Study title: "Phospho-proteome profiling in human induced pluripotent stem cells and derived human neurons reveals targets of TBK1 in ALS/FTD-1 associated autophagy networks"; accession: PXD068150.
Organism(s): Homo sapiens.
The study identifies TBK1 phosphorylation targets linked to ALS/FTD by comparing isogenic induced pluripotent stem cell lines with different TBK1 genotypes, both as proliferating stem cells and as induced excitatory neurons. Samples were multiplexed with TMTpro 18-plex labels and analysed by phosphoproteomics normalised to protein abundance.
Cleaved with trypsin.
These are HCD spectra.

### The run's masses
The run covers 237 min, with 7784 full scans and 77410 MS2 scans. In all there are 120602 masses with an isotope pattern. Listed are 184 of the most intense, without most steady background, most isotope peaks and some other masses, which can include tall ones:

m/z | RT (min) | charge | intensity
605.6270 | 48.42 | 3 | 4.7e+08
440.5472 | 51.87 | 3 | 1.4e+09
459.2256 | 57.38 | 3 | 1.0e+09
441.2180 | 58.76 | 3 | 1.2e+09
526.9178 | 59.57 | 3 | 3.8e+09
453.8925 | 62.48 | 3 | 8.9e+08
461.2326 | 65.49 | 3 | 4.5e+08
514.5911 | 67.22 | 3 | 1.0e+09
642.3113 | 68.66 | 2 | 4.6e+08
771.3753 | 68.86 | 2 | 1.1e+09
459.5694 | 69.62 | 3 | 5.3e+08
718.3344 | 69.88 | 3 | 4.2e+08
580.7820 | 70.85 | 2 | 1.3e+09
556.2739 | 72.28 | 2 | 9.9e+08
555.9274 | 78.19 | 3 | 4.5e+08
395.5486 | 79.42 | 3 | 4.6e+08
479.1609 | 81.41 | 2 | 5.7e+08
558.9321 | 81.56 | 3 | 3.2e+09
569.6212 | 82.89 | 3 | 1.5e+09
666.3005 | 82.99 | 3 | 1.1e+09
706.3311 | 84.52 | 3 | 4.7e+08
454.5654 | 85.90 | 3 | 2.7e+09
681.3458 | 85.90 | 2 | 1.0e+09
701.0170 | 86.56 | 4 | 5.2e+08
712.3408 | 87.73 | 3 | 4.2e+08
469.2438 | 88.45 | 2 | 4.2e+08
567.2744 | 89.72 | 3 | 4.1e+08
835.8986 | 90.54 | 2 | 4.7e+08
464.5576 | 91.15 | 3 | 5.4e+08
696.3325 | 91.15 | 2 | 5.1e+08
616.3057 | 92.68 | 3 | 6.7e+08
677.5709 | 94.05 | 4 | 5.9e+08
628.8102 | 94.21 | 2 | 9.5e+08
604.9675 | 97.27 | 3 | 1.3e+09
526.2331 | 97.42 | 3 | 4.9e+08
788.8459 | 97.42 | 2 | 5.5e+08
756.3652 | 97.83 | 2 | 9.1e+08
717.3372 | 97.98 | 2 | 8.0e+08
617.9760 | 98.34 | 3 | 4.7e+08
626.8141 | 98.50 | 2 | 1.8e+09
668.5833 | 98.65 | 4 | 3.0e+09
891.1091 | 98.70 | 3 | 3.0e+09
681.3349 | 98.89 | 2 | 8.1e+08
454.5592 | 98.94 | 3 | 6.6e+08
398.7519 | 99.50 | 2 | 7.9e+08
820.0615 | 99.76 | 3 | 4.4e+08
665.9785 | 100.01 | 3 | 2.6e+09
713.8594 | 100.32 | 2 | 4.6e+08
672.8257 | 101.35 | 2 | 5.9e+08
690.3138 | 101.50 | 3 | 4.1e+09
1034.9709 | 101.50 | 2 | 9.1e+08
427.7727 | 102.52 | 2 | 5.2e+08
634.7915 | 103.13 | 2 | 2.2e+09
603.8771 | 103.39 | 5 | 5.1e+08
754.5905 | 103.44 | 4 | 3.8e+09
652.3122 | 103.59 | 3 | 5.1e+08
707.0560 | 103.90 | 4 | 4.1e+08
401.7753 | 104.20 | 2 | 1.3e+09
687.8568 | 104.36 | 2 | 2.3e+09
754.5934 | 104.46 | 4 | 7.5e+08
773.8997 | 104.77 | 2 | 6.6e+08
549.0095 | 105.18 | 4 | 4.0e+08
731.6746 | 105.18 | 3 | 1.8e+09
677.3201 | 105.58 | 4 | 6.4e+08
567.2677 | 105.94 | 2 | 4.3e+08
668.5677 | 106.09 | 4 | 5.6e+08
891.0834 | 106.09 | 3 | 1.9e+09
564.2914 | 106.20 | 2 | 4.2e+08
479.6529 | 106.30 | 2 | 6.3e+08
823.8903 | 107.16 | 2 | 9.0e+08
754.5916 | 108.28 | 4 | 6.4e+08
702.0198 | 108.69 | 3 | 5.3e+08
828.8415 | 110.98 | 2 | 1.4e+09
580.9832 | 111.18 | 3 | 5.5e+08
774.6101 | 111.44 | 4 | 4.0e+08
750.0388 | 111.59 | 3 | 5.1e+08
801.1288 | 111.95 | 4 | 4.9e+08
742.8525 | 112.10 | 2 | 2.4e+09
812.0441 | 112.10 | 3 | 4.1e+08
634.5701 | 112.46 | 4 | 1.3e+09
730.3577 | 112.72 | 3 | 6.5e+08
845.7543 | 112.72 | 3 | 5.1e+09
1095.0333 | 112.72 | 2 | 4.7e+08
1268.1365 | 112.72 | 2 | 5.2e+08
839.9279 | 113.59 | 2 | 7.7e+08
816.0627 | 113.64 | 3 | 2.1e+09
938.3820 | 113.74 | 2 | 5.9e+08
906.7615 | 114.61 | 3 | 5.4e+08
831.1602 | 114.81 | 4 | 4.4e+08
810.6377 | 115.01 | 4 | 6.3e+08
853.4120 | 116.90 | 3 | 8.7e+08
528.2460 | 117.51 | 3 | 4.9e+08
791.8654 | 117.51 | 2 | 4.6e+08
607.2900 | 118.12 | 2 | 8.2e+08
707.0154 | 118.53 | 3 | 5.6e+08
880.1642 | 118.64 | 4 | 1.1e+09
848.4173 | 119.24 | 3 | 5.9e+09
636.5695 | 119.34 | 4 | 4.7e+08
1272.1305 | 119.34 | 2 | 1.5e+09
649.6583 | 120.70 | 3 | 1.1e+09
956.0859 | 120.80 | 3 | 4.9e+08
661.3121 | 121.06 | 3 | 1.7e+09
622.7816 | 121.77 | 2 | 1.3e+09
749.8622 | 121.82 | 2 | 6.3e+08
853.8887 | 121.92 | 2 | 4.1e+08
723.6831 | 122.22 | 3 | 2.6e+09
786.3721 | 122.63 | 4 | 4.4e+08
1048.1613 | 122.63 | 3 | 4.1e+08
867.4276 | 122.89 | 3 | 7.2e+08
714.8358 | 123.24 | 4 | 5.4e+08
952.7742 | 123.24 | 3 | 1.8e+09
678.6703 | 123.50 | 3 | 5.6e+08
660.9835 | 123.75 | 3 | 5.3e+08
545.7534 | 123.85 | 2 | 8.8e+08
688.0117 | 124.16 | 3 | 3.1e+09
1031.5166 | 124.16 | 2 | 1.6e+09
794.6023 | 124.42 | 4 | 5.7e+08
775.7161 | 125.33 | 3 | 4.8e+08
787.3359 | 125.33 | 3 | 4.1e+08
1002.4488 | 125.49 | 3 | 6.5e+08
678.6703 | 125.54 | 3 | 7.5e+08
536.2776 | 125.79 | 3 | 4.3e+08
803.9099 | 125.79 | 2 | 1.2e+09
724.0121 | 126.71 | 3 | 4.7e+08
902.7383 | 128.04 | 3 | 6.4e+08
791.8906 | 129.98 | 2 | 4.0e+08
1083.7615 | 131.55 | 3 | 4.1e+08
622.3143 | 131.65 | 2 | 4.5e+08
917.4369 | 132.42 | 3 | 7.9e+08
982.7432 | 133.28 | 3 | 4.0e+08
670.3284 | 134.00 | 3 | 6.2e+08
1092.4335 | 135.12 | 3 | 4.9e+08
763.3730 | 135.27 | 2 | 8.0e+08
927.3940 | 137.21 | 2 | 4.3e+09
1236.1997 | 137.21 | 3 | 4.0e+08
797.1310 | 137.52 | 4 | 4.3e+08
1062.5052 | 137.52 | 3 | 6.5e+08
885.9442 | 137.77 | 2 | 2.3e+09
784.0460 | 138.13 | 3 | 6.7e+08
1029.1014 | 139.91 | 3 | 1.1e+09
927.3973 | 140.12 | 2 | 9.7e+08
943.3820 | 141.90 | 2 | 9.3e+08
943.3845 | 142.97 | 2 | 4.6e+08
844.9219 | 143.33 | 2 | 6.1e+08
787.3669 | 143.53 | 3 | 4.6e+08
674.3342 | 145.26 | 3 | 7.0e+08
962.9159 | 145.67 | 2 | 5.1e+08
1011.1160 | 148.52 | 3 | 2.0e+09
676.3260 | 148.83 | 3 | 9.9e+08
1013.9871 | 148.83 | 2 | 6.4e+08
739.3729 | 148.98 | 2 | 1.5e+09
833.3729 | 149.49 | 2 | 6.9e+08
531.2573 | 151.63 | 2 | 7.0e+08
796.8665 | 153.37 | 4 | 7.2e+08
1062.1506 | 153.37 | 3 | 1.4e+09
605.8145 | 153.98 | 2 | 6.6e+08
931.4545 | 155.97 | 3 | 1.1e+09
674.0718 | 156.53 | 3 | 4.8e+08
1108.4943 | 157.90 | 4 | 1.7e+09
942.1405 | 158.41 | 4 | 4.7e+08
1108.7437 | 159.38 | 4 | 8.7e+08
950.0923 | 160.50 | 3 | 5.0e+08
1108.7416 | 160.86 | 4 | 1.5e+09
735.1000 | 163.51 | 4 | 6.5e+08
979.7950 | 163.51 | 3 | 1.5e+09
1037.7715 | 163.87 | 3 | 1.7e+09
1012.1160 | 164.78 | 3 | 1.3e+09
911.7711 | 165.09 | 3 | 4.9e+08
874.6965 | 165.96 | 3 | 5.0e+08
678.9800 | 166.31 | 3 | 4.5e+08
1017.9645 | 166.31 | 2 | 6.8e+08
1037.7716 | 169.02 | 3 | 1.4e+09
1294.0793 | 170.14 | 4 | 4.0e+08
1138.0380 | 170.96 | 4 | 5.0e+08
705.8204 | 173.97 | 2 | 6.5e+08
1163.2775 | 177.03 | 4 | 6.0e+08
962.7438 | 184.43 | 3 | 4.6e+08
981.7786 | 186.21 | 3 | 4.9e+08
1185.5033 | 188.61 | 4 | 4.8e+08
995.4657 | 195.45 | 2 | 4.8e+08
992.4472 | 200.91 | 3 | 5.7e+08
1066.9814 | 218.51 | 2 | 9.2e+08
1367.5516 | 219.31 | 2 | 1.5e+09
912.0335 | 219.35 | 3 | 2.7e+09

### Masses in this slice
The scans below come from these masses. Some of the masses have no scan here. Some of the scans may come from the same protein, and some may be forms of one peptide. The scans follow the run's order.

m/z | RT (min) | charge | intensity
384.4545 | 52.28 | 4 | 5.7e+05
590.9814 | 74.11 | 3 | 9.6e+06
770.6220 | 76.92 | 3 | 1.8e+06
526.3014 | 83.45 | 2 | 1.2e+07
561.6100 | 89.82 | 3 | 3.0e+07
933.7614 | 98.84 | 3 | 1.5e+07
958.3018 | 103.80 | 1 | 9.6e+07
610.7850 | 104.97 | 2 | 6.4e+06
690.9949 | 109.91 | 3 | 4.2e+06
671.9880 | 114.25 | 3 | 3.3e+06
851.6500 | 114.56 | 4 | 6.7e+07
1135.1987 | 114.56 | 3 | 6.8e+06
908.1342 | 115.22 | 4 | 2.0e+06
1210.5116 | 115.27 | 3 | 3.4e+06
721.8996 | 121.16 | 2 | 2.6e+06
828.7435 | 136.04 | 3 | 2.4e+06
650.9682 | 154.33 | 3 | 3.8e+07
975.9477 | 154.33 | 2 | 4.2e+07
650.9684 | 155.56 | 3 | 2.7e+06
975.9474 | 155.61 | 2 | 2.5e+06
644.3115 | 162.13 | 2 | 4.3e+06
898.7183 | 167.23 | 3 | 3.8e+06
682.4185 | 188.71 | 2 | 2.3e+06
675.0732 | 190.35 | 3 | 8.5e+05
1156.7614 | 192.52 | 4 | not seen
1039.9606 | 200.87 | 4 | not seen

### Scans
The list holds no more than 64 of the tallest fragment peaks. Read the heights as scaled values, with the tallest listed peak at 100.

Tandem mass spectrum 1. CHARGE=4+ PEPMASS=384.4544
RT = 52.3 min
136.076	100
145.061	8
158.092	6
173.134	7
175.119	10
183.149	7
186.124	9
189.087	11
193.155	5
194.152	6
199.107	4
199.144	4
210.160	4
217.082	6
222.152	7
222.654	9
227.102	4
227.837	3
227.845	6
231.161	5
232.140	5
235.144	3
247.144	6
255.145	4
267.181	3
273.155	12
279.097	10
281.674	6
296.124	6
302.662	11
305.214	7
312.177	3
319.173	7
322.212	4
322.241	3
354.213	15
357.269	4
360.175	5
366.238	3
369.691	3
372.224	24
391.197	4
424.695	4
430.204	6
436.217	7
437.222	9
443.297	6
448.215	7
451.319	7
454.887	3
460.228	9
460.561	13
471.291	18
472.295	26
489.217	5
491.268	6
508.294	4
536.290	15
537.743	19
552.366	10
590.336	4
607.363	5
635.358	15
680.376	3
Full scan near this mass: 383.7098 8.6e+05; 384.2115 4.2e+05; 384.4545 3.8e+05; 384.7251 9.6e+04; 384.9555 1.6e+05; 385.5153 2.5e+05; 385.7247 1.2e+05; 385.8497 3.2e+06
Best match: (tmtpro)-RPEEDRESGR (99%)
Protein: Serine/threonine-protein kinase MARK2 (MARK2, Q7KZI7)
Peak labels:
mz,ion
175.119,y1
232.140,y2
319.173,y3
448.215,y4
302.662,y5²⁺
360.175,y6²⁺
424.695,y7²⁺
489.217,y8²⁺
537.743,y9²⁺
231.161,b1²⁺
158.092,y1-NH3
430.204,y4-H2O
305.214,intact tag

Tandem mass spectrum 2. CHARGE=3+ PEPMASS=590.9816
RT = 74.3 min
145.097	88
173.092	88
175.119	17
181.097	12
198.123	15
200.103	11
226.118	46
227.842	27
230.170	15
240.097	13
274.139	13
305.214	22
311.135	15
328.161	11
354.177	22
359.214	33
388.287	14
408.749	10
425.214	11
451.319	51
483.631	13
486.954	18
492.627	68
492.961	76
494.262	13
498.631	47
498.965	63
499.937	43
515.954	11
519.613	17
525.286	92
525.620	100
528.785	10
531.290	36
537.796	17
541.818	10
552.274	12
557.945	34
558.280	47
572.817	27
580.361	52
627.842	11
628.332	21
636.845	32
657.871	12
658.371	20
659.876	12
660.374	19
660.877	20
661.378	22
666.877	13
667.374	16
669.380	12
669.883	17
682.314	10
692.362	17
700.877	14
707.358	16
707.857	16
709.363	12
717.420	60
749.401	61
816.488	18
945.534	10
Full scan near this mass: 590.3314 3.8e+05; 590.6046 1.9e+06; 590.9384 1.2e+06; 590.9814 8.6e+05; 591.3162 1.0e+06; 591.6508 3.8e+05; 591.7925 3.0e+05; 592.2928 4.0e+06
Best match: TATPQQAQEVHEK(tmtpro) (99%)
Protein: Triosephosphate isomerase (TPI1, P60174)
Peak labels:
mz,ion
451.319,y1
580.361,y2
717.420,y3
359.214,y3²⁺
816.488,y4
408.749,y4²⁺
945.534,y5
572.817,y7²⁺
636.845,y8²⁺
700.877,y9²⁺
749.401,y10²⁺
499.937,y10³⁺
173.092,b2
274.139,b3
528.785,y6-NH3²⁺
627.842,y8-H2O²⁺
628.332,y8-NH3²⁺
692.362,y9-NH3²⁺
145.097,a2
328.161,int. QQA
354.177,int. PQQ
425.214,int. PQQA
682.314,int. PQQAQE
305.214,intact tag

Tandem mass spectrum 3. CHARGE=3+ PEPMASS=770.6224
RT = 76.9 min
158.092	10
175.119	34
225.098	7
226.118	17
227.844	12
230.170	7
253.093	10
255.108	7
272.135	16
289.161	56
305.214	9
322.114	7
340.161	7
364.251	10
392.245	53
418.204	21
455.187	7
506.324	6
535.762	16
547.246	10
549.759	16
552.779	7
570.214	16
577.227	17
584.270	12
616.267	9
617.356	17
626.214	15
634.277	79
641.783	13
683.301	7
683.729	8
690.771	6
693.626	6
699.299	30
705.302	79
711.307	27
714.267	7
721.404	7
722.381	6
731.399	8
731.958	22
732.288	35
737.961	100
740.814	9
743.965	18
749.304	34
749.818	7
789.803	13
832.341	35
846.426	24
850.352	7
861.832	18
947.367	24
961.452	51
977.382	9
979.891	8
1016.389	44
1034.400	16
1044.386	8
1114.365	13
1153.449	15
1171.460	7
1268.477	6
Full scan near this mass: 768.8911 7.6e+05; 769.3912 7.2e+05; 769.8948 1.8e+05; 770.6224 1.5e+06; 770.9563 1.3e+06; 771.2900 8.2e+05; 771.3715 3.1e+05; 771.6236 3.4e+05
Best match: (tmtpro)-SPQNDDHS(ph)DT(ph)DSEENR (99%)
Protein: Poly(ADP-ribose) glycohydrolase (PARG, Q86W56)
Peak labels:
mz,ion
175.119,y1
289.161,y2
418.204,y3
547.246,y4
634.277,y5
749.304,y6
392.245,b1
617.356,b3
731.399,b4
846.426,b5
961.452,b6
549.759,b7²⁺
690.771,b9²⁺
158.092,y1-NH3
272.135,y2-NH3
616.267,y5-H2O
832.341,y7-H3PO4
947.367,y8-H3PO4
1114.365,y9-H3PO4
626.214,y10-H3PO4²⁺
683.729,y11-H3PO4²⁺
584.270,b8-H3PO4²⁺
641.783,b9-H3PO4²⁺
789.803,b11-H3PO4²⁺
364.251,a1
737.961,precursor-H3PO4³⁺
225.098,int. DH-CO
226.118,int. PQ
253.093,int. DH
340.161,int. PQN
455.187,int. PQND
570.214,int. PQNDD
305.214,intact tag

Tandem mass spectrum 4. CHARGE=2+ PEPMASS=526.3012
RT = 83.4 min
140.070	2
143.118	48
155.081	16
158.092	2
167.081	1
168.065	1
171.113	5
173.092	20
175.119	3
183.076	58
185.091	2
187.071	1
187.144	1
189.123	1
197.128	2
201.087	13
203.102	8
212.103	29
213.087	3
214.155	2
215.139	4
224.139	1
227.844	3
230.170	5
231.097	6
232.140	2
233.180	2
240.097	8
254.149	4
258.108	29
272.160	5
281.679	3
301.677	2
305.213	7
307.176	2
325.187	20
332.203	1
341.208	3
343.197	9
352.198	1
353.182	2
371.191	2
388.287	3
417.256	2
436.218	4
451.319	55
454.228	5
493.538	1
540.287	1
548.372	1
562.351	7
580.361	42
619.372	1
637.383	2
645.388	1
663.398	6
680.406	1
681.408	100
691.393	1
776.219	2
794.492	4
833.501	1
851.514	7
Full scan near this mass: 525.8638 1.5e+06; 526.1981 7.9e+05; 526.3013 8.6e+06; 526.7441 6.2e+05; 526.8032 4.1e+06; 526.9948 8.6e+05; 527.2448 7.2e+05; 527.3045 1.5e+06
Best match: EAGITEK(tmtpro) (99%)
Protein: Triosephosphate isomerase (TPI1, P60174)
Peak labels:
mz,ion
451.319,y1
580.361,y2
681.408,y3
794.492,y4
851.514,y5
201.087,b2
258.108,b3
371.191,b4
562.351,y2-H2O
663.398,y3-H2O
833.501,y5-H2O
417.256,y5-H2O²⁺
183.076,b2-H2O
240.097,b3-H2O
353.182,b4-H2O
454.228,b5-H2O
173.092,a2
343.197,a4
143.118,int. GI-CO
171.113,int. GI
187.144,int. IT-CO
197.128,int. IT-H2O
203.102,int. TE-CO
213.087,int. TE-H2O
215.139,int. IT
231.097,int. TE
254.149,int. GIT-H2O
272.160,int. GIT
305.213,intact tag

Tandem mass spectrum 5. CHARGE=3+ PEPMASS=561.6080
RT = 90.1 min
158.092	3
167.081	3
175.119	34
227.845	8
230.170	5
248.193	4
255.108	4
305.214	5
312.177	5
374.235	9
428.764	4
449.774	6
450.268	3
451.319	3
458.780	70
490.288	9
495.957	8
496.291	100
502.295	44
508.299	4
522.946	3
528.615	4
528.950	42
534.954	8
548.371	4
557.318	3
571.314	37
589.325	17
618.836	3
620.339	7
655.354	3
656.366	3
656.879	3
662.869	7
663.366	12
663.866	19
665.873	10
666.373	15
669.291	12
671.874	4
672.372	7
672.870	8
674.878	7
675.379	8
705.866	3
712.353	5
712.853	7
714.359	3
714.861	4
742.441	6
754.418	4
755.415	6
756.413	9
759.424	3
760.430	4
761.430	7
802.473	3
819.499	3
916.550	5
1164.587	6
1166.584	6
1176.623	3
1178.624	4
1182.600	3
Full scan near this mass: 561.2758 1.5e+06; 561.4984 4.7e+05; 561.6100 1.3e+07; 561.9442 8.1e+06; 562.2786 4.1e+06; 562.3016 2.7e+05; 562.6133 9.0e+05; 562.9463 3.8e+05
Best match: (tmtpro)-S(ph)QS(ph)PPK(tmtpro)DR (75%)
Protein: ATP-dependent RNA helicase DHX8 (DHX8, Q14562), if the peptide is right
Peak labels:
mz,ion
175.119,y1
819.499,y4
916.550,y5
458.780,y5²⁺
158.092,y1-NH3
802.473,y4-NH3
449.774,y5-H2O²⁺
450.268,y5-NH3²⁺
557.318,y7-H3PO4²⁺
502.295,b2-H3PO4
669.291,b3-H3PO4
705.866,b7-H3PO4²⁺
528.950,precursor-H3PO4³⁺
742.441,int. PPK(tmtpro)D
305.214,intact tag

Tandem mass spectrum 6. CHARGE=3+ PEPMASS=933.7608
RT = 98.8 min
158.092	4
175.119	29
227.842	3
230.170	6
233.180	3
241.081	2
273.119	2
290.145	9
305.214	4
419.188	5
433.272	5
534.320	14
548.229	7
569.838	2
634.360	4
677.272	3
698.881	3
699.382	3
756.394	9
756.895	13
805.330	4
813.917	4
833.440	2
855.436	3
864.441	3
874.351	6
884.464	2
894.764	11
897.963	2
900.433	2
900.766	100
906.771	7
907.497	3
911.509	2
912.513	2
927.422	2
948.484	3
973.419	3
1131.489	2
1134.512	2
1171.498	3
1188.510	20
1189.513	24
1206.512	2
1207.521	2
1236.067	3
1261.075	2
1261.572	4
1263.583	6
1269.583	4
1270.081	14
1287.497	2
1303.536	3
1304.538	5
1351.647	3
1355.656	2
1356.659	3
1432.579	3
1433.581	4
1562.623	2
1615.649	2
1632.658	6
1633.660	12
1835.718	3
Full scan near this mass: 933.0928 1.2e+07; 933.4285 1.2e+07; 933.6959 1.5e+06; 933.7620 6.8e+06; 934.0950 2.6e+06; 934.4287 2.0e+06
Best match: unassigned

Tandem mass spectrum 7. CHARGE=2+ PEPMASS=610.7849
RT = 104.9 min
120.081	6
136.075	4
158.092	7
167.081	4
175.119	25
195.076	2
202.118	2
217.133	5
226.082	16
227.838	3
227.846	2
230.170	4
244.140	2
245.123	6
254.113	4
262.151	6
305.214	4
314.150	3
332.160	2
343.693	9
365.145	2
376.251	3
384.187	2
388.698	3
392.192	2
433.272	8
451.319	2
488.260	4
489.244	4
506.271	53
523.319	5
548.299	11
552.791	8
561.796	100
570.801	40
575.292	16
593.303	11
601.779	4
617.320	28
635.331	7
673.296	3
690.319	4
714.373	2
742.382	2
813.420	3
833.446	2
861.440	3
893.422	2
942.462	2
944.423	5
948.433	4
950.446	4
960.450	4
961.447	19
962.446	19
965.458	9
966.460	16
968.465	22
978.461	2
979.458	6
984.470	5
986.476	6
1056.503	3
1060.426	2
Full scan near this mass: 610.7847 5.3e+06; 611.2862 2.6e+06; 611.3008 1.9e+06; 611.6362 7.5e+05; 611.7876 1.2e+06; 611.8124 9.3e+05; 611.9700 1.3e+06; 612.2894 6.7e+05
Best match: (tmtpro)-QDS(ph)PFSR (99%)
Protein: A-kinase anchor protein 1, mitochondrial (AKAP1, Q92667)
Peak labels:
mz,ion
175.119,y1
262.151,y2
506.271,y4
433.272,b1
548.299,b2
158.092,y1-NH3
244.140,y2-H2O
245.123,y2-NH3
392.192,y3-NH3
488.260,y4-H2O
489.244,y4-NH3
575.292,y5-H3PO4
690.319,y6-H3PO4
617.320,b3-H3PO4
714.373,b4-H3PO4
861.440,b5-H3PO4
561.796,precursor-H3PO4²⁺
601.779,precursor-H2O²⁺
314.150,int. PFS-H2O
332.160,int. PFS
120.081,imm F
305.214,intact tag

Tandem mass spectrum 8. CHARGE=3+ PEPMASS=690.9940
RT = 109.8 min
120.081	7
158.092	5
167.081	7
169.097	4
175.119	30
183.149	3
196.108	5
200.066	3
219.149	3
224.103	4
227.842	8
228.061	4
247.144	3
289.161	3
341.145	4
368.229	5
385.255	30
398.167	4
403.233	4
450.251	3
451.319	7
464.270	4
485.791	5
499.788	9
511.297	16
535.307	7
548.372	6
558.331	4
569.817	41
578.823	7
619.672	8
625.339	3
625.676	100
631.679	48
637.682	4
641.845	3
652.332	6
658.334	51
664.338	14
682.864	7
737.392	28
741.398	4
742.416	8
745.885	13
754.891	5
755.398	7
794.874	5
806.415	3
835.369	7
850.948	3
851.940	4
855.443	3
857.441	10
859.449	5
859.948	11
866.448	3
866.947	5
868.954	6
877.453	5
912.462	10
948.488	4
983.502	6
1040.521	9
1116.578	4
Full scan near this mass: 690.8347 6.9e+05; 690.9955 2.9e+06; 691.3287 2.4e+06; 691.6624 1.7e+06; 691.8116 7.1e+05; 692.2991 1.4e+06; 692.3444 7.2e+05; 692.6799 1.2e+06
Best match: (tmtpro)-GRGPSPAAAS(ph)PEGS(ph)PLR (90%)
Protein: GEM-interacting protein (GMIP, Q9P107)
Peak labels:
mz,ion
175.119,y1
385.255,y3
835.369,y7
464.270,b7²⁺
499.788,b8²⁺
535.307,b9²⁺
158.092,y1-NH3
368.229,y3-NH3
511.297,y5-H3PO4
737.392,y7-H3PO4
558.331,b3-NH3
742.416,b5-NH3
569.817,b10-H3PO4²⁺
682.864,b12-H3PO4²⁺
794.874,b14-H3PO4²⁺
658.334,precursor-H3PO4³⁺

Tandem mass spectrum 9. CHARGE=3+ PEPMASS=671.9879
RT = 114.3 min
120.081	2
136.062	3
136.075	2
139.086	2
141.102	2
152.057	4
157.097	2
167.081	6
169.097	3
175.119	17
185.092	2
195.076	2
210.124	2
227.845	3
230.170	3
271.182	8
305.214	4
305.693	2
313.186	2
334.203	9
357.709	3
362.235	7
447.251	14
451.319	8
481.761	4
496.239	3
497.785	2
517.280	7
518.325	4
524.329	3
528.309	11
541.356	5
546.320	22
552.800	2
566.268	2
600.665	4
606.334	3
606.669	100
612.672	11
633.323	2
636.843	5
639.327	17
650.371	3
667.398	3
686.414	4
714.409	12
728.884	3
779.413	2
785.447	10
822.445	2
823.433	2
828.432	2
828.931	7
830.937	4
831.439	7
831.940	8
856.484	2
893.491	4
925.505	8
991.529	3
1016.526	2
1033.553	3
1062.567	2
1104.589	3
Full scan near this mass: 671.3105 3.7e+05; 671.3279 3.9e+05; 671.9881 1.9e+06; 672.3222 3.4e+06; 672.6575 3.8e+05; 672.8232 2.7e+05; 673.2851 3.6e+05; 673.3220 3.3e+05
Best match: (tmtpro)-GPSPAAAS(ph)PEGS(ph)PLRR (99%)
Protein: GEM-interacting protein (GMIP, Q9P107)
Peak labels:
mz,ion
175.119,y1
541.356,y4
271.182,y4²⁺
496.239,y8²⁺
362.235,b1
546.320,b3
714.409,b5
785.447,b6
856.484,b7
524.329,y4-NH3
305.693,y5-H3PO4²⁺
667.398,y6-H3PO4
334.203,y6-H3PO4²⁺
893.491,y8-H3PO4
447.251,y8-H3PO4²⁺
566.268,y10-H3PO4²⁺
528.309,b3-H2O
925.505,b8-H3PO4
518.325,a3
686.414,a5
639.327,precursor-H3PO4³⁺
305.214,intact tag

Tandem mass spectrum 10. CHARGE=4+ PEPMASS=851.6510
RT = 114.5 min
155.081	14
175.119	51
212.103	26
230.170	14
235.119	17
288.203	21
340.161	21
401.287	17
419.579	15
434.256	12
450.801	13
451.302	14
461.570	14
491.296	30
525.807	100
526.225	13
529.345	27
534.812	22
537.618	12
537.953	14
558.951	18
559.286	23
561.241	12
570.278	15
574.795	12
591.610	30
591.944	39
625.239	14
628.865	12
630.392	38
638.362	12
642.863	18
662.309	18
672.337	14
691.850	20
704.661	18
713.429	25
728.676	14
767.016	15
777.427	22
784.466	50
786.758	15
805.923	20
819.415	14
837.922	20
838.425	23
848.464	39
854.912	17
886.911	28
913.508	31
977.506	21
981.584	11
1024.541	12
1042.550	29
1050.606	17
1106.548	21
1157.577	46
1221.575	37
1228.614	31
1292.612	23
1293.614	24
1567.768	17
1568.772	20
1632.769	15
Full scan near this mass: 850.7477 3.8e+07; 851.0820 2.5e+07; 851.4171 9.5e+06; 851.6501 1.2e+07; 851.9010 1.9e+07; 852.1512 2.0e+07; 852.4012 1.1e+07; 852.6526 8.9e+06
Best match: (tmtpro)-EK(tmtpro)DS(ph)PHM(ox)QDPNQADEEAM(ox)TQIIR (99%)
Protein: Nuclear transcription factor Y subunit alpha (NFYA, P23511)
Peak labels:
mz,ion
175.119,y1
288.203,y2
401.287,y3
529.345,y4
630.392,y5
777.427,y6
848.464,y7
977.506,y8
1106.548,y9
1221.575,y10
1292.612,y11
434.256,b1
981.584,b3
491.296,b3²⁺
574.795,b4²⁺
691.850,b6²⁺
461.570,b6³⁺
886.911,b9²⁺
591.610,b9³⁺
704.661,b12³⁺
713.429,y6-CH4SO
784.466,y7-CH4SO
913.508,y8-CH4SO
1042.550,y9-CH4SO
1157.577,y10-CH4SO
1567.768,y14-CH4SO
1050.606,b4-H3PO4
525.807,b4-H3PO4²⁺
1228.614,b5-NH3
642.863,b6-H3PO4²⁺
837.922,b9-H3PO4²⁺
212.103,int. PN
235.119,int. PH
340.161,int. PNQ
526.225,int. PNQAD
625.239,int. PHM(ox)QD
591.944,b9³⁺ 13C
838.425,b9-H3PO4²⁺ 13C
1293.614,y11 13C
1568.772,y14-CH4SO 13C

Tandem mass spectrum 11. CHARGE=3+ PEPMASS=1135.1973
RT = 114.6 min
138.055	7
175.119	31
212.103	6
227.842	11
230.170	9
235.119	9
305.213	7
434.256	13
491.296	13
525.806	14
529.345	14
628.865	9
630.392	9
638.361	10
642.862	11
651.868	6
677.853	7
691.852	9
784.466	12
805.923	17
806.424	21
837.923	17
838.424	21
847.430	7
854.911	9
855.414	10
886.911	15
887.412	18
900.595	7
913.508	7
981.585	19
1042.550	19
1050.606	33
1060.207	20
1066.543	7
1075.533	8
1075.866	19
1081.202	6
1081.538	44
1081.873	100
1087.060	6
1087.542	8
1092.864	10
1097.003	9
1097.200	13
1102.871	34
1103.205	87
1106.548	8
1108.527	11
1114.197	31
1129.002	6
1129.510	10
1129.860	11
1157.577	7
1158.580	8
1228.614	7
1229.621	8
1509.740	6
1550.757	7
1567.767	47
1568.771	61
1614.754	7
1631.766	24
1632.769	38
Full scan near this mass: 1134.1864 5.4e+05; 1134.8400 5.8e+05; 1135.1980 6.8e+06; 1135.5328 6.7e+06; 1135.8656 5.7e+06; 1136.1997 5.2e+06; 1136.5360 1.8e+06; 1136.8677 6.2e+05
The same neutral mass as scan 10, in a different charge state and at about the same time. The peaks in common include scan 10's b3, b3²⁺, b6²⁺, b9²⁺, y1, y4, y5 and y9.
Best match: (tmtpro)-EK(tmtpro)DS(ph)PHM(ox)QDPNQADEEAM(ox)TQIIR (90%)
Protein: Nuclear transcription factor Y subunit alpha (NFYA, P23511)
Peak labels:
mz,ion
175.119,y1
529.345,y4
630.392,y5
1106.548,y9
1631.766,y14
434.256,b1
981.585,b3
491.296,b3²⁺
691.852,b6²⁺
886.911,b9²⁺
784.466,y7-CH4SO
913.508,y8-CH4SO
1042.550,y9-CH4SO
1157.577,y10-CH4SO
1567.767,y14-CH4SO
1614.754,y14-NH3
1050.606,b4-H3PO4
525.806,b4-H3PO4²⁺
1228.614,b5-NH3
642.862,b6-H3PO4²⁺
837.923,b9-H3PO4²⁺
305.213,intact tag
838.424,b9-H3PO4²⁺ 13C
887.412,b9²⁺ 13C
1158.580,y10-CH4SO 13C
1229.621,b5-NH3 13C
1568.771,y14-CH4SO 13C
1632.769,y14 13C

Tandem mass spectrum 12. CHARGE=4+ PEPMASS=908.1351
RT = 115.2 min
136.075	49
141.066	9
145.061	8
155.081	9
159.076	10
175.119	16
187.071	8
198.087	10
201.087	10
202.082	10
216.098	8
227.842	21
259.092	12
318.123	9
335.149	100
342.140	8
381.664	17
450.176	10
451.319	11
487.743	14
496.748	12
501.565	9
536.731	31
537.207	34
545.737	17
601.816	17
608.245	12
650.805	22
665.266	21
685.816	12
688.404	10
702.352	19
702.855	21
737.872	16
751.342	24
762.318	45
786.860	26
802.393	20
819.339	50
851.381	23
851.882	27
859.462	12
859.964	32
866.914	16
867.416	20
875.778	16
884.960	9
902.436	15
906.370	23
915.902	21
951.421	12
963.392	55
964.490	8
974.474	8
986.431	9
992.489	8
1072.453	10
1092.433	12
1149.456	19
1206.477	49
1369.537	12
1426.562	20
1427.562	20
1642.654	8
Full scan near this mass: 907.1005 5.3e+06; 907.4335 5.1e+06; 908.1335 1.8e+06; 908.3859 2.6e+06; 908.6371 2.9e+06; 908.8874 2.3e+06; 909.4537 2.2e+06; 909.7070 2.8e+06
Best match: (tmtpro)-RSASC(cam)GS(ph)PLSGGAEEASGGTGYGGEGSGPGASDC(cam)R (45%); (tmtpro)-RSAS(ph)C(cam)GSPLSGGAEEASGGTGYGGEGSGPGASDC(cam)R (35%); (tmtpro)-RS(ph)ASC(cam)GSPLSGGAEEASGGTGYGGEGSGPGASDC(cam)R (15%)
Protein: Ral guanine nucleotide dissociation stimulator-like 2 (RGL2, O15211)
Peak labels for the leading candidate:
mz,ion
175.119,y1
335.149,y2
450.176,y3
537.207,y4
608.245,y5
665.266,y6
762.318,y7
381.664,y7²⁺
819.339,y8
906.370,y9
963.392,y10
1092.433,y11
1149.456,y12
1206.477,y13
1369.537,y14
1426.562,y15
545.737,b7²⁺
650.805,b9²⁺
751.342,b12²⁺
786.860,b13²⁺
851.381,b14²⁺
915.902,b15²⁺
951.421,b16²⁺
318.123,y2-NH3
688.404,b4-H2O
992.489,b7-H3PO4
1072.453,b7-H2O
496.748,b7-H3PO4²⁺
536.731,b7-H2O²⁺
601.816,b9-H3PO4²⁺
702.352,b12-H3PO4²⁺
737.872,b13-H3PO4²⁺
802.393,b14-H3PO4²⁺
866.914,b15-H3PO4²⁺
902.436,b16-H3PO4²⁺
986.431,b17-NH3²⁺
141.066,int. SA-H2O
145.061,int. SG
155.081,int. GP
159.076,int. SA
187.071,int. GE
198.087,int. ASG-H2O
201.087,int. AE
202.082,int. SGG
216.098,int. ASG
259.092,int. EE
136.075,imm Y
702.855,b12-H3PO4²⁺ 13C
851.882,b14²⁺ 13C
867.416,b15-H3PO4²⁺ 13C
1427.562,y15 13C

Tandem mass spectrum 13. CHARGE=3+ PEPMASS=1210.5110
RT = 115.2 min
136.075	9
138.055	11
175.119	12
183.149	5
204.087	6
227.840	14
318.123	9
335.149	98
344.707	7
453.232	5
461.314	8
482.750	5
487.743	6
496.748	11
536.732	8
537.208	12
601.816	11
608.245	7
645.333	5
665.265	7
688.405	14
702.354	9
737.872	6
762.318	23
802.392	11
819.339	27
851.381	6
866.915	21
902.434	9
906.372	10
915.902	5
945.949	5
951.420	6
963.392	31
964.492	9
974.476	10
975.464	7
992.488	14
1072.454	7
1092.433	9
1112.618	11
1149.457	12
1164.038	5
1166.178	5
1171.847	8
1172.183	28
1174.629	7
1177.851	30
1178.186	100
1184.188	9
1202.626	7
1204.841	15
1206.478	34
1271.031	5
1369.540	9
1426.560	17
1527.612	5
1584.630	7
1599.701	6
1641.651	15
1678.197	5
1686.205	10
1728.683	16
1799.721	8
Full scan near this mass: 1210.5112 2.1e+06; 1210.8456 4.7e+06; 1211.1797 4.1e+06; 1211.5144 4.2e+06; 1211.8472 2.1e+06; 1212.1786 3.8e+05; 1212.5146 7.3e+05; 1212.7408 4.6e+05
Best match: (tmtpro)-RSAS(ph)C(cam)GSPLSGGAEEASGGTGYGGEGSGPGASDC(cam)R (70%); (tmtpro)-RS(ph)ASC(cam)GSPLSGGAEEASGGTGYGGEGSGPGASDC(cam)R (25%)
Protein: Ral guanine nucleotide dissociation stimulator-like 2 (RGL2, O15211)
Peak labels for the leading candidate:
mz,ion
175.119,y1
335.149,y2
537.208,y4
608.245,y5
665.265,y6
762.318,y7
819.339,y8
906.372,y9
963.392,y10
1092.433,y11
1149.457,y12
1206.478,y13
1369.540,y14
1426.560,y15
1527.612,y16
1584.630,y17
1641.651,y18
1728.683,y19
1799.721,y20
461.314,b1
851.381,b14²⁺
915.902,b15²⁺
951.420,b16²⁺
318.123,y2-NH3
688.405,b4-H3PO4
344.707,b4-H3PO4²⁺
453.232,b6-H3PO4²⁺
992.488,b7-H3PO4
1072.454,b7-H2O
496.748,b7-H3PO4²⁺
536.732,b7-H2O²⁺
1202.626,b9-H3PO4
601.816,b9-H3PO4²⁺
645.333,b10-H3PO4²⁺
702.354,b12-H3PO4²⁺
737.872,b13-H3PO4²⁺
802.392,b14-H3PO4²⁺
866.915,b15-H3PO4²⁺
902.434,b16-H3PO4²⁺
945.949,b17-H3PO4²⁺
1177.851,precursor-H3PO4³⁺
1204.841,precursor-NH3³⁺
136.075,imm Y
1178.186,precursor-H3PO4³⁺ 13C

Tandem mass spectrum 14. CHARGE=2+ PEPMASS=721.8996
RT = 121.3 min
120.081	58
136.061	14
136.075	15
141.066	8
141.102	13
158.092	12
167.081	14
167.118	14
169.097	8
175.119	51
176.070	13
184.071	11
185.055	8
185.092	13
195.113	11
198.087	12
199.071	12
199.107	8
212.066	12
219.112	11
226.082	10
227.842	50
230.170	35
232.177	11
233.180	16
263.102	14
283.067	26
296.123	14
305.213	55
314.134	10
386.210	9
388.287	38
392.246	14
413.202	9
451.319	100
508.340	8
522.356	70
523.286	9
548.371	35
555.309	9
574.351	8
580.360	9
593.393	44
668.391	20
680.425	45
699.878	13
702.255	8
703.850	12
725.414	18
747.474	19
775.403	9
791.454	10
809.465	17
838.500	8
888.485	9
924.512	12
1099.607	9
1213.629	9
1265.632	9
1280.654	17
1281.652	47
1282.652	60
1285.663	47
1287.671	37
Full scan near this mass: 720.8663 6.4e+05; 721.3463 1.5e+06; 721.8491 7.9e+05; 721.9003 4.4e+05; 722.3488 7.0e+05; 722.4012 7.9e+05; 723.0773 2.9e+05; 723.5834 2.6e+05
Best match: (tmtpro)-SYLGLTNQSR (90%)
Protein: Zinc finger protein 649 (ZNF649, Q9BS31)
Peak labels:
mz,ion
175.119,y1
775.403,y7
888.485,y8
392.246,b1
555.309,b2
668.391,b3
725.414,b4
838.500,b5
158.092,y1-NH3
136.075,imm Y
305.213,intact tag

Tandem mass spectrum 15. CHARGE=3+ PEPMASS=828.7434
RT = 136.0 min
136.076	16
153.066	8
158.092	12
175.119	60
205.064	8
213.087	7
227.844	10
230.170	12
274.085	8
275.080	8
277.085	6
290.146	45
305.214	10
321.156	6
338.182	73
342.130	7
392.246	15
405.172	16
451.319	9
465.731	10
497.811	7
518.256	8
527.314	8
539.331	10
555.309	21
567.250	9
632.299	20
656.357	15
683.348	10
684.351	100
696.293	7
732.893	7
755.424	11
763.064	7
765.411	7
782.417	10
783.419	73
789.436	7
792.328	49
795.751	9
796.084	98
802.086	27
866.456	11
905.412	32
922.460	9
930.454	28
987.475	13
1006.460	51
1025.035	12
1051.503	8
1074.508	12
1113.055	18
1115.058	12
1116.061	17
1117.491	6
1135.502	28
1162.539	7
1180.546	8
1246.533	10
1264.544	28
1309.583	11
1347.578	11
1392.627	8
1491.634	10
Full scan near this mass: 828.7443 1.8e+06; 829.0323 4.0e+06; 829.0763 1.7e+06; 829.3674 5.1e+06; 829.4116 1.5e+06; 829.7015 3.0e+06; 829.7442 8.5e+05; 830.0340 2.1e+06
Best match: (tmtpro)-K(tmtpro)QET(ph)EEELIENDYR (99%)
Protein: Coiled-coil domain-containing protein 138 (CCDC138, Q96M89)
Peak labels:
mz,ion
175.119,y1
338.182,y2
567.250,y4
696.293,y5
922.460,y7
1051.503,y8
1180.546,y9
1309.583,y10
497.811,b3²⁺
158.092,y1-NH3
321.156,y2-NH3
1162.539,y9-H2O
1392.627,y11-H3PO4
539.331,b4-H3PO4²⁺
732.893,b7-H3PO4²⁺
789.436,b8-H3PO4²⁺
1025.035,b12-H3PO4²⁺
796.084,precursor-H3PO4³⁺
136.076,imm Y
305.214,intact tag
Probable second peptide in the scan: (tmtpro)-SYEVM(ox)GSM(ox)EETLC(cam)NIDDR [z=3] - y2 290.146, y3 405.172, y4 518.256, b2 555.309, y5 632.299, b3 684.351, b4 783.419, y6 792.328, y7 905.412, b5 930.454, b6 987.475, y8 1006.460, b7 1074.508, y9 1135.502, y10 1264.544

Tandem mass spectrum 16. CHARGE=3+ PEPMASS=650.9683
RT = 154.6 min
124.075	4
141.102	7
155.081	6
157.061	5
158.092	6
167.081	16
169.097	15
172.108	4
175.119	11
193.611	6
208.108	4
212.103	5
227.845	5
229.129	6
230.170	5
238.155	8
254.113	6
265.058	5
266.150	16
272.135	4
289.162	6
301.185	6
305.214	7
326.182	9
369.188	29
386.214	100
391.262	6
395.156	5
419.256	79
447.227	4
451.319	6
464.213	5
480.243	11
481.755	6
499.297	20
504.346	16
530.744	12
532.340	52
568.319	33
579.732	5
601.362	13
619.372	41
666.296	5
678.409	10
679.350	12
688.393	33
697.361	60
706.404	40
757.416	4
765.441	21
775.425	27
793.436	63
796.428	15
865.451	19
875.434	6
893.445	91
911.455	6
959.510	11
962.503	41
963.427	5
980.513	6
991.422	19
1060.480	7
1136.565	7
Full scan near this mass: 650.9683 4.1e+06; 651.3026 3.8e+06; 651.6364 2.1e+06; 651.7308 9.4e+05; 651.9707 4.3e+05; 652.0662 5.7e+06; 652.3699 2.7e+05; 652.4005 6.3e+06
Best match: (tmtpro)-NISSSPS(ph)VES(ph)LPGGR (99%)
Protein: TBC1 domain family member 5 (TBC1D5, Q92609)
Peak labels:
mz,ion
175.119,y1
289.162,y3
386.214,y4
193.611,y4²⁺
499.297,y5
666.296,y6
579.732,y10²⁺
419.256,b1
532.340,b2
619.372,b3
706.404,b4
793.436,b5
158.092,y1-NH3
272.135,y3-NH3
369.188,y4-NH3
568.319,y6-H3PO4
697.361,y7-H3PO4
796.428,y8-H3PO4
963.427,y9-H3PO4
1060.480,y10-H3PO4
530.744,y10-H3PO4²⁺
601.362,b3-H2O
688.393,b4-H2O
775.425,b5-H2O
959.510,b7-H3PO4
391.262,a1
504.346,a2
678.409,a4
765.441,a5
155.081,int. PG
212.103,int. PGG
265.058,int. PS(ph)
305.214,intact tag

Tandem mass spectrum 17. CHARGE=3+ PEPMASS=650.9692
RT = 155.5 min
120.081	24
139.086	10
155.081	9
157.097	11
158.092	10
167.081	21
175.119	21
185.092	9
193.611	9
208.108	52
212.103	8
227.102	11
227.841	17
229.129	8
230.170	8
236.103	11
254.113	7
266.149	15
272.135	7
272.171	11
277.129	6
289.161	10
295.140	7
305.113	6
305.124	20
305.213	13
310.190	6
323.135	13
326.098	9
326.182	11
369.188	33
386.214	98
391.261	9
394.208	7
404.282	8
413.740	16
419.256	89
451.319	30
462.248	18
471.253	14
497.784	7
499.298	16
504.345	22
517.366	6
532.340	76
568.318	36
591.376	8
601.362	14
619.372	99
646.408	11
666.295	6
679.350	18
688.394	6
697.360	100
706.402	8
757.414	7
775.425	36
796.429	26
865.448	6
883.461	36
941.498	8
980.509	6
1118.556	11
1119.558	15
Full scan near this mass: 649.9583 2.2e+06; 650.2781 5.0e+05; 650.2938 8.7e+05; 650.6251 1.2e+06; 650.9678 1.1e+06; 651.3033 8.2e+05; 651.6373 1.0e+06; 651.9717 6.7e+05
The same precursor as scan 16. A modification may sit on another residue here, which would move the fragments between the two sites. The peaks in common include that scan's b3, b4, y1, y3, y4, y4²⁺, y5 and y6.
Best match: (tmtpro)-NISSS(ph)PSVES(ph)LPGGR (98%)
Protein: TBC1 domain family member 5 (TBC1D5, Q92609)
Peak labels:
mz,ion
175.119,y1
289.161,y3
386.214,y4
193.611,y4²⁺
499.298,y5
666.295,y6
419.256,b1
532.340,b2
619.372,b3
706.402,b4
158.092,y1-NH3
272.135,y3-NH3
369.188,y4-NH3
568.318,y6-H3PO4
697.360,y7-H3PO4
796.429,y8-H3PO4
883.461,y9-H3PO4
980.509,y10-H3PO4
601.362,b3-H2O
688.394,b4-H2O
775.425,b5-H3PO4
391.261,a1
504.345,a2
591.376,a3
155.081,int. PG
157.097,int. PS-CO
167.081,int. PS-H2O
185.092,int. PS
212.103,int. PGG
305.213,intact tag

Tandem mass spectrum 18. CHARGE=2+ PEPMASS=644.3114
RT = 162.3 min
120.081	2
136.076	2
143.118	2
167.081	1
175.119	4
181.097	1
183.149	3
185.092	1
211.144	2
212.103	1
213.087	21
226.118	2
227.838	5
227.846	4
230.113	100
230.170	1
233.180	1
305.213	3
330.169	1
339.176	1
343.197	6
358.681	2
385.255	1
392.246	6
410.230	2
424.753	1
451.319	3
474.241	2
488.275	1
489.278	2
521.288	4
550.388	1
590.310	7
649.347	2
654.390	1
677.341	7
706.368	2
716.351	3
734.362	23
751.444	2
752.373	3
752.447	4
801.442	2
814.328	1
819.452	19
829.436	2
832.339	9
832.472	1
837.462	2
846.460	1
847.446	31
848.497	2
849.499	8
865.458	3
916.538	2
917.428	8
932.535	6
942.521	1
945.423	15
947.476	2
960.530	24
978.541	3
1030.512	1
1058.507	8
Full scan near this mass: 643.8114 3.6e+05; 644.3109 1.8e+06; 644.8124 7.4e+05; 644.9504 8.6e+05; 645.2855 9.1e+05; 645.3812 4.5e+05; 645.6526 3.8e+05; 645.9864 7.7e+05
Best match: (tmtpro)-SES(ph)SGILPN (90%); (tmtpro)-SESS(ph)GILPN (10%)
Protein: A-kinase anchor protein 1, mitochondrial (AKAP1, Q92667)
Peak labels for the leading candidate:
mz,ion
230.113,y2
343.197,y3
392.246,b1
521.288,b2
832.339,b5
945.423,b6
1058.507,b7
212.103,y2-H2O
213.087,y2-NH3
590.310,b3-H3PO4
677.341,b4-H3PO4
734.362,b5-H3PO4
814.328,b5-H2O
847.446,b6-H3PO4
960.530,b7-H3PO4
917.428,a6
1030.512,a7
183.149,int. LP-CO
211.144,int. LP
305.213,intact tag

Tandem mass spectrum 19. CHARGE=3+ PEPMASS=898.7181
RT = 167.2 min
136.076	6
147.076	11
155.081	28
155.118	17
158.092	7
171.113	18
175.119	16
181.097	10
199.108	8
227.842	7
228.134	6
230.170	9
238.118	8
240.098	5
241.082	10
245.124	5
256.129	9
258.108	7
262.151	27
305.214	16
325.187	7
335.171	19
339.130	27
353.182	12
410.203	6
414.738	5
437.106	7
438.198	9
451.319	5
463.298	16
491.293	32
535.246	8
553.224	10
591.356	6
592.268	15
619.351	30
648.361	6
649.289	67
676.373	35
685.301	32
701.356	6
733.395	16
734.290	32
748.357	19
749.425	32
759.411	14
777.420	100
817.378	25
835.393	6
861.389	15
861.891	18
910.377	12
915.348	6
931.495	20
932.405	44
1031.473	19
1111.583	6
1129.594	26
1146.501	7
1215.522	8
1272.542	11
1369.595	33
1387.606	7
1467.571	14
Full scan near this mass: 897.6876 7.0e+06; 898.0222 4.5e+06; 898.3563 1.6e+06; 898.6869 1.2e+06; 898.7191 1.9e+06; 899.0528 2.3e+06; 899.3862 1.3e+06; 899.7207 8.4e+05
Best match: (tmtpro)-WQGTPGPTPGS(ph)DVDS(ph)VGGGSESR (95%); (tmtpro)-WQGTPGPT(ph)PGSDVDS(ph)VGGGSESR (5%)
Protein: GEM-interacting protein (GMIP, Q9P107)
Peak labels for the leading candidate:
mz,ion
175.119,y1
262.151,y2
535.246,y5
592.268,y6
649.289,y7
748.357,y8
915.348,y9
491.293,b1
619.351,b2
676.373,b3
777.420,b4
931.495,b6
1129.594,b8
158.092,y1-NH3
245.124,y2-NH3
817.378,y9-H3PO4
932.405,y10-H3PO4
1031.473,y11-H3PO4
1146.501,y12-H3PO4
1467.571,y15-H3PO4
734.290,y15-H3PO4²⁺
910.377,y19-H3PO4²⁺
759.411,b4-H2O
1111.583,b8-H2O
463.298,a1
591.356,a2
749.425,a4
155.081,int. PG
171.113,int. TP-CO
181.097,int. TP-H2O
199.108,int. TP
238.118,int. GTP-H2O
256.129,int. GTP
353.182,int. TPGP
437.106,int. PGS(ph)D
305.214,intact tag

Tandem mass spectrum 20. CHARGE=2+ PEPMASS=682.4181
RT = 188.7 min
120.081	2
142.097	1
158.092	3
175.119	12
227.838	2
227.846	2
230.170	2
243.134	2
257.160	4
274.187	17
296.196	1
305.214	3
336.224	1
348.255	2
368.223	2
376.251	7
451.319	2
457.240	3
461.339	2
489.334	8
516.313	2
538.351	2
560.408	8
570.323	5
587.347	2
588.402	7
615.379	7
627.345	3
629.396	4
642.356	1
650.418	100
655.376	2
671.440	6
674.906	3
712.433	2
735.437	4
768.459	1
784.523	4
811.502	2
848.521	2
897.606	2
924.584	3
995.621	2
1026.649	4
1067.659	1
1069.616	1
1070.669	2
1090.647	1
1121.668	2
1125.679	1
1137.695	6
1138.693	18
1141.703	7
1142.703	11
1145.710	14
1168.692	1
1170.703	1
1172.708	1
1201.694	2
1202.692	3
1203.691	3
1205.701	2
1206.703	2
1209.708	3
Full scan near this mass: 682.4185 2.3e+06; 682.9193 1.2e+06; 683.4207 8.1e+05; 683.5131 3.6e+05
Best match: (tmtpro)-ALVM(ox)LLEVR (99%)
Protein: Transportin-2 (TNPO2, O14787) (or a close relative)
Peak labels:
mz,ion
175.119,y1
274.187,y2
516.313,y4
629.396,y5
376.251,b1
489.334,b2
588.402,b3
735.437,b4
848.521,b5
1090.647,b7
158.092,y1-NH3
257.160,y2-NH3
712.433,y6-CH4SO
811.502,y7-CH4SO
924.584,y8-CH4SO
671.440,b4-CH4SO
784.523,b5-CH4SO
897.606,b6-CH4SO
1026.649,b7-CH4SO
348.255,a1
461.339,a2
560.408,a3
650.418,precursor-CH4SO²⁺
305.214,intact tag

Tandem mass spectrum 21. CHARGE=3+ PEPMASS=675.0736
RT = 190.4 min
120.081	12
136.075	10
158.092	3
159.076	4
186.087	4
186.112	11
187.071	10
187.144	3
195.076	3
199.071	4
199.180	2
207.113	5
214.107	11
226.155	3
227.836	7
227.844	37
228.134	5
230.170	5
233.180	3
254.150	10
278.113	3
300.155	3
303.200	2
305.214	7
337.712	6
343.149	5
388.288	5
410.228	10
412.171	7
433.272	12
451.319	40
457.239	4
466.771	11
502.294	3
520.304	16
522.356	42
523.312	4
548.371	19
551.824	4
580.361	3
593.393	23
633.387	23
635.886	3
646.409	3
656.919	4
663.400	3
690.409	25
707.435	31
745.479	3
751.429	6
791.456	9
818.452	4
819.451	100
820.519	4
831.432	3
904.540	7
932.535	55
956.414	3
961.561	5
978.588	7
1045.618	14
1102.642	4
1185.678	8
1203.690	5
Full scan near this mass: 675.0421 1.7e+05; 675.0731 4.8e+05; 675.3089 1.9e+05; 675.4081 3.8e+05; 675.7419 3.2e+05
Best match: (tmtpro)-QSLGELIGTLNAAK(tmtpro) (99%)
Protein: Triosephosphate isomerase (TPI1, P60174)
Peak labels:
mz,ion
451.319,y1
522.356,y2
593.393,y3
707.435,y4
820.519,y5
978.588,y7
433.272,b1
520.304,b2
633.387,b3
690.409,b4
819.451,b5
932.535,b6
1045.618,b7
1102.642,b8
1203.690,b9
904.540,y6-NH3
961.561,y7-NH3
502.294,b2-H2O
1185.678,b9-H2O
791.456,a5
158.092,int. NA-CO
159.076,int. GT
186.087,int. NA
187.071,int. GE
228.134,int. LN
300.155,int. LGE
305.214,intact tag

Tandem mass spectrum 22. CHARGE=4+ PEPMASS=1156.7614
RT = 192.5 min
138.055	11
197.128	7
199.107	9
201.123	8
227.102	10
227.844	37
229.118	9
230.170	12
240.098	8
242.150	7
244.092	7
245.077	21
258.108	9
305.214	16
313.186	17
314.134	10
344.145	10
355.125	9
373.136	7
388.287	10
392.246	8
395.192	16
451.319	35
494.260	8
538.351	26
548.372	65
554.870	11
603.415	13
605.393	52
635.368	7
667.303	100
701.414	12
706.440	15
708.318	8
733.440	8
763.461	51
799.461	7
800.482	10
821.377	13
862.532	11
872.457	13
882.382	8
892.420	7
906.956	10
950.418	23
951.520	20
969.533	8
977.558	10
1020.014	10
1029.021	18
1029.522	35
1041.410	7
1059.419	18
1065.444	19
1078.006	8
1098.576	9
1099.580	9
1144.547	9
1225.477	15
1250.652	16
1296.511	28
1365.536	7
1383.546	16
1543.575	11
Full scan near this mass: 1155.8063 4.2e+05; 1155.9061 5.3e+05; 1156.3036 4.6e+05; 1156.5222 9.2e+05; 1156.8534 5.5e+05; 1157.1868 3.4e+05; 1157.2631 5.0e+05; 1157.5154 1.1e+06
Best match: (tmtpro)-SC(cam)DPGEDC(cam)ASC(cam)QQDEIDVVPESPLS(ph)DVGSEDVGTGPK(tmtpro) (50%); (tmtpro)-SC(cam)DPGEDC(cam)ASC(cam)QQDEIDVVPES(ph)PLSDVGSEDVGTGPK(tmtpro) (45%)
Protein: Poly(ADP-ribose) glycohydrolase (PARG, Q86W56)
Peak labels for the leading candidate:
mz,ion
451.319,y1
548.372,y2
605.393,y3
706.440,y4
763.461,y5
862.532,y6
977.558,y7
1250.652,y10
1078.006,y18²⁺
392.246,b1
667.303,b3
821.377,b5
950.418,b6
1065.444,b7
1225.477,b8
1296.511,b9
1383.546,b10
1543.575,b11
872.457,y15-H3PO4²⁺
1029.021,y18-H3PO4²⁺
1365.536,b10-H2O
197.128,int. VP
199.107,int. PE-CO
201.123,int. ID-CO
227.102,int. PE
229.118,int. ID
244.092,int. QD
245.077,int. ED
314.134,int. PES
344.145,int. EDV
355.125,int. QDE-H2O
373.136,int. QDE
305.214,intact tag
1029.522,y18-H3PO4²⁺ 13C

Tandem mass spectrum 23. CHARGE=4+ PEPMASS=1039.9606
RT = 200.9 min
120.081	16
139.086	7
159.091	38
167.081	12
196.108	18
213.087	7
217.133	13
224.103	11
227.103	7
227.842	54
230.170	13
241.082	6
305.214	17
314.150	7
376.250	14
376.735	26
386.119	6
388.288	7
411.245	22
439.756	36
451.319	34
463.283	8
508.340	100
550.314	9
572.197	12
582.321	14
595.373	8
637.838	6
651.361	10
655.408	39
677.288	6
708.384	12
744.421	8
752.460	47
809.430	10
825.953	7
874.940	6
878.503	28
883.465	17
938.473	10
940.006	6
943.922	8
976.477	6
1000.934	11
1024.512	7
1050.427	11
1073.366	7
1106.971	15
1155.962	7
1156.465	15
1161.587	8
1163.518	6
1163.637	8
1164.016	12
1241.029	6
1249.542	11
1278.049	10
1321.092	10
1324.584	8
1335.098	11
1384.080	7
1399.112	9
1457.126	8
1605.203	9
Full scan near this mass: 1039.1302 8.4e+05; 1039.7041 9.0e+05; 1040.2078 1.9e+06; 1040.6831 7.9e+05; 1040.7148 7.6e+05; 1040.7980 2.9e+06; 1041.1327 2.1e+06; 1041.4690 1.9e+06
Best match: (tmtpro)-ASSTGTES(ph)SDDFEERDPDLGDGLEN(deam)GLGS(ph)PFGK(tmtpro) at M+1 (85%)
Protein: GEM-interacting protein (GMIP, Q9P107)
Peak labels:
mz,ion
451.319,y1
508.340,y2
655.408,y3
752.460,y4
376.735,y4²⁺
976.477,y6
376.250,b1
463.283,b2
550.314,b3
651.361,b4
708.384,b5
809.430,b6
938.473,b7
1155.962,b18²⁺
411.245,y5-H3PO4²⁺
878.503,y6-H3PO4
439.756,y6-H3PO4²⁺
1163.637,y9-H3PO4
582.321,y9-H3PO4²⁺
1324.584,b11-H3PO4
1000.934,b16-H3PO4²⁺
1106.971,b18-H3PO4²⁺
1163.518,b19-H3PO4²⁺
1249.542,b21-H3PO4²⁺
1278.049,b22-H3PO4²⁺
1399.112,b24-H3PO4²⁺
213.087,int. DP
120.081,imm F
305.214,intact tag
1156.465,b18²⁺ 13C
1164.016,b19-H3PO4²⁺ 13C

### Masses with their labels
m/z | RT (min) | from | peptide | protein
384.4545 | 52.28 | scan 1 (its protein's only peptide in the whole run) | (tmtpro)-RPEEDRESGR | MARK2 (rests on one peptide)
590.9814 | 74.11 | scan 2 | TATPQQAQEVHEK(tmtpro) | TPI1
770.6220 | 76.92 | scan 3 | (tmtpro)-SPQNDDHS(ph)DT(ph)DSEENR | PARG
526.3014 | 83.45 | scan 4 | EAGITEK(tmtpro) | TPI1
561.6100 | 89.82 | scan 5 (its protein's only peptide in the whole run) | (tmtpro)-S(ph)QS(ph)PPK(tmtpro)DR (uncertain) | DHX8, if the peptide is right (rests on one peptide)
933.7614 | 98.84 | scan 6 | unlabelled | -
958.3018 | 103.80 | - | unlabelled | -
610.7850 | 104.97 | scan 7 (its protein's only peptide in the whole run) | (tmtpro)-QDS(ph)PFSR | AKAP1 (rests on one peptide)
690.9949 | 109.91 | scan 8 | (tmtpro)-GRGPSPAAAS(ph)PEGS(ph)PLR | GMIP
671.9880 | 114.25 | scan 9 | (tmtpro)-GPSPAAAS(ph)PEGS(ph)PLRR | GMIP
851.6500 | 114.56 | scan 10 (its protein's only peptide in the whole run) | (tmtpro)-EK(tmtpro)DS(ph)PHM(ox)QDPNQADEEAM(ox)TQIIR | NFYA (rests on one peptide)
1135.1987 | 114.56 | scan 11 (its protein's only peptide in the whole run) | (tmtpro)-EK(tmtpro)DS(ph)PHM(ox)QDPNQADEEAM(ox)TQIIR | NFYA (rests on one peptide)
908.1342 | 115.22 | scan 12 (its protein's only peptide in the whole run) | (tmtpro)-RSASC(cam)GS(ph)PLSGGAEEASGGTGYGGEGSGPGASDC(cam)R (site uncertain) | RGL2 (rests on one peptide)
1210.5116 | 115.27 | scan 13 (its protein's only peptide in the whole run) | (tmtpro)-RSAS(ph)C(cam)GSPLSGGAEEASGGTGYGGEGSGPGASDC(cam)R (site uncertain) | RGL2 (rests on one peptide)
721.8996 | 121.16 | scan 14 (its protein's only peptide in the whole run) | (tmtpro)-SYLGLTNQSR | ZNF649 (rests on one peptide)
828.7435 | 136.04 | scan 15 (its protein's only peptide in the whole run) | (tmtpro)-K(tmtpro)QET(ph)EEELIENDYR | CCDC138 (rests on one peptide)
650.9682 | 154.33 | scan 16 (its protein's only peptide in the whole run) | (tmtpro)-NISSSPS(ph)VES(ph)LPGGR | TBC1D5 (rests on one peptide)
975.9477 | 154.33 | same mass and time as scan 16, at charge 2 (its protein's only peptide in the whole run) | (tmtpro)-NISSSPS(ph)VES(ph)LPGGR | TBC1D5 (rests on one peptide)
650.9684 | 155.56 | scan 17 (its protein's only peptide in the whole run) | (tmtpro)-NISSS(ph)PSVES(ph)LPGGR | TBC1D5 (rests on one peptide)
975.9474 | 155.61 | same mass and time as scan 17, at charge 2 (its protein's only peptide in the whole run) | (tmtpro)-NISSS(ph)PSVES(ph)LPGGR | TBC1D5 (rests on one peptide)
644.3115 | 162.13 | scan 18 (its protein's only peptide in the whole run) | (tmtpro)-SES(ph)SGILPN (site uncertain) | AKAP1 (rests on one peptide)
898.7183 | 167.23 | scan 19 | (tmtpro)-WQGTPGPTPGS(ph)DVDS(ph)VGGGSESR (site uncertain) | GMIP
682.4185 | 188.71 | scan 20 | (tmtpro)-ALVM(ox)LLEVR | TNPO2 (or a close relative)
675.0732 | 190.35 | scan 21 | (tmtpro)-QSLGELIGTLNAAK(tmtpro) | TPI1
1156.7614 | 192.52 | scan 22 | (tmtpro)-SC(cam)DPGEDC(cam)ASC(cam)QQDEIDVVPESPLS(ph)DVGSEDVGTGPK(tmtpro) (site uncertain) | PARG
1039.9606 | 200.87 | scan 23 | (tmtpro)-ASSTGTES(ph)SDDFEERDPDLGDGLEN(deam)GLGS(ph)PFGK(tmtpro) at M+1 | GMIP

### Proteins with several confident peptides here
- Scans 2, 4 and 21: 3 peptides of Triosephosphate isomerase (TPI1, P60174). These scans cover residues 20-33, 136-142 and 176-188 of its 249 residues.
- Scans 3 and 22: 2 peptides of Poly(ADP-ribose) glycohydrolase (PARG, Q86W56). These scans cover residues 190-205 and 240-276 of its 976 residues.
- Scans 7 and 18: 2 peptides of A-kinase anchor protein 1, mitochondrial (AKAP1, Q92667). These scans cover residues 105-113 and 167-173 of its 903 residues.
- Scans 8, 9, 19 and 23: 4 peptides of GEM-interacting protein (GMIP, Q9P107). These scans cover residues 411-433, 452-484 and 910-927 of its 970 residues.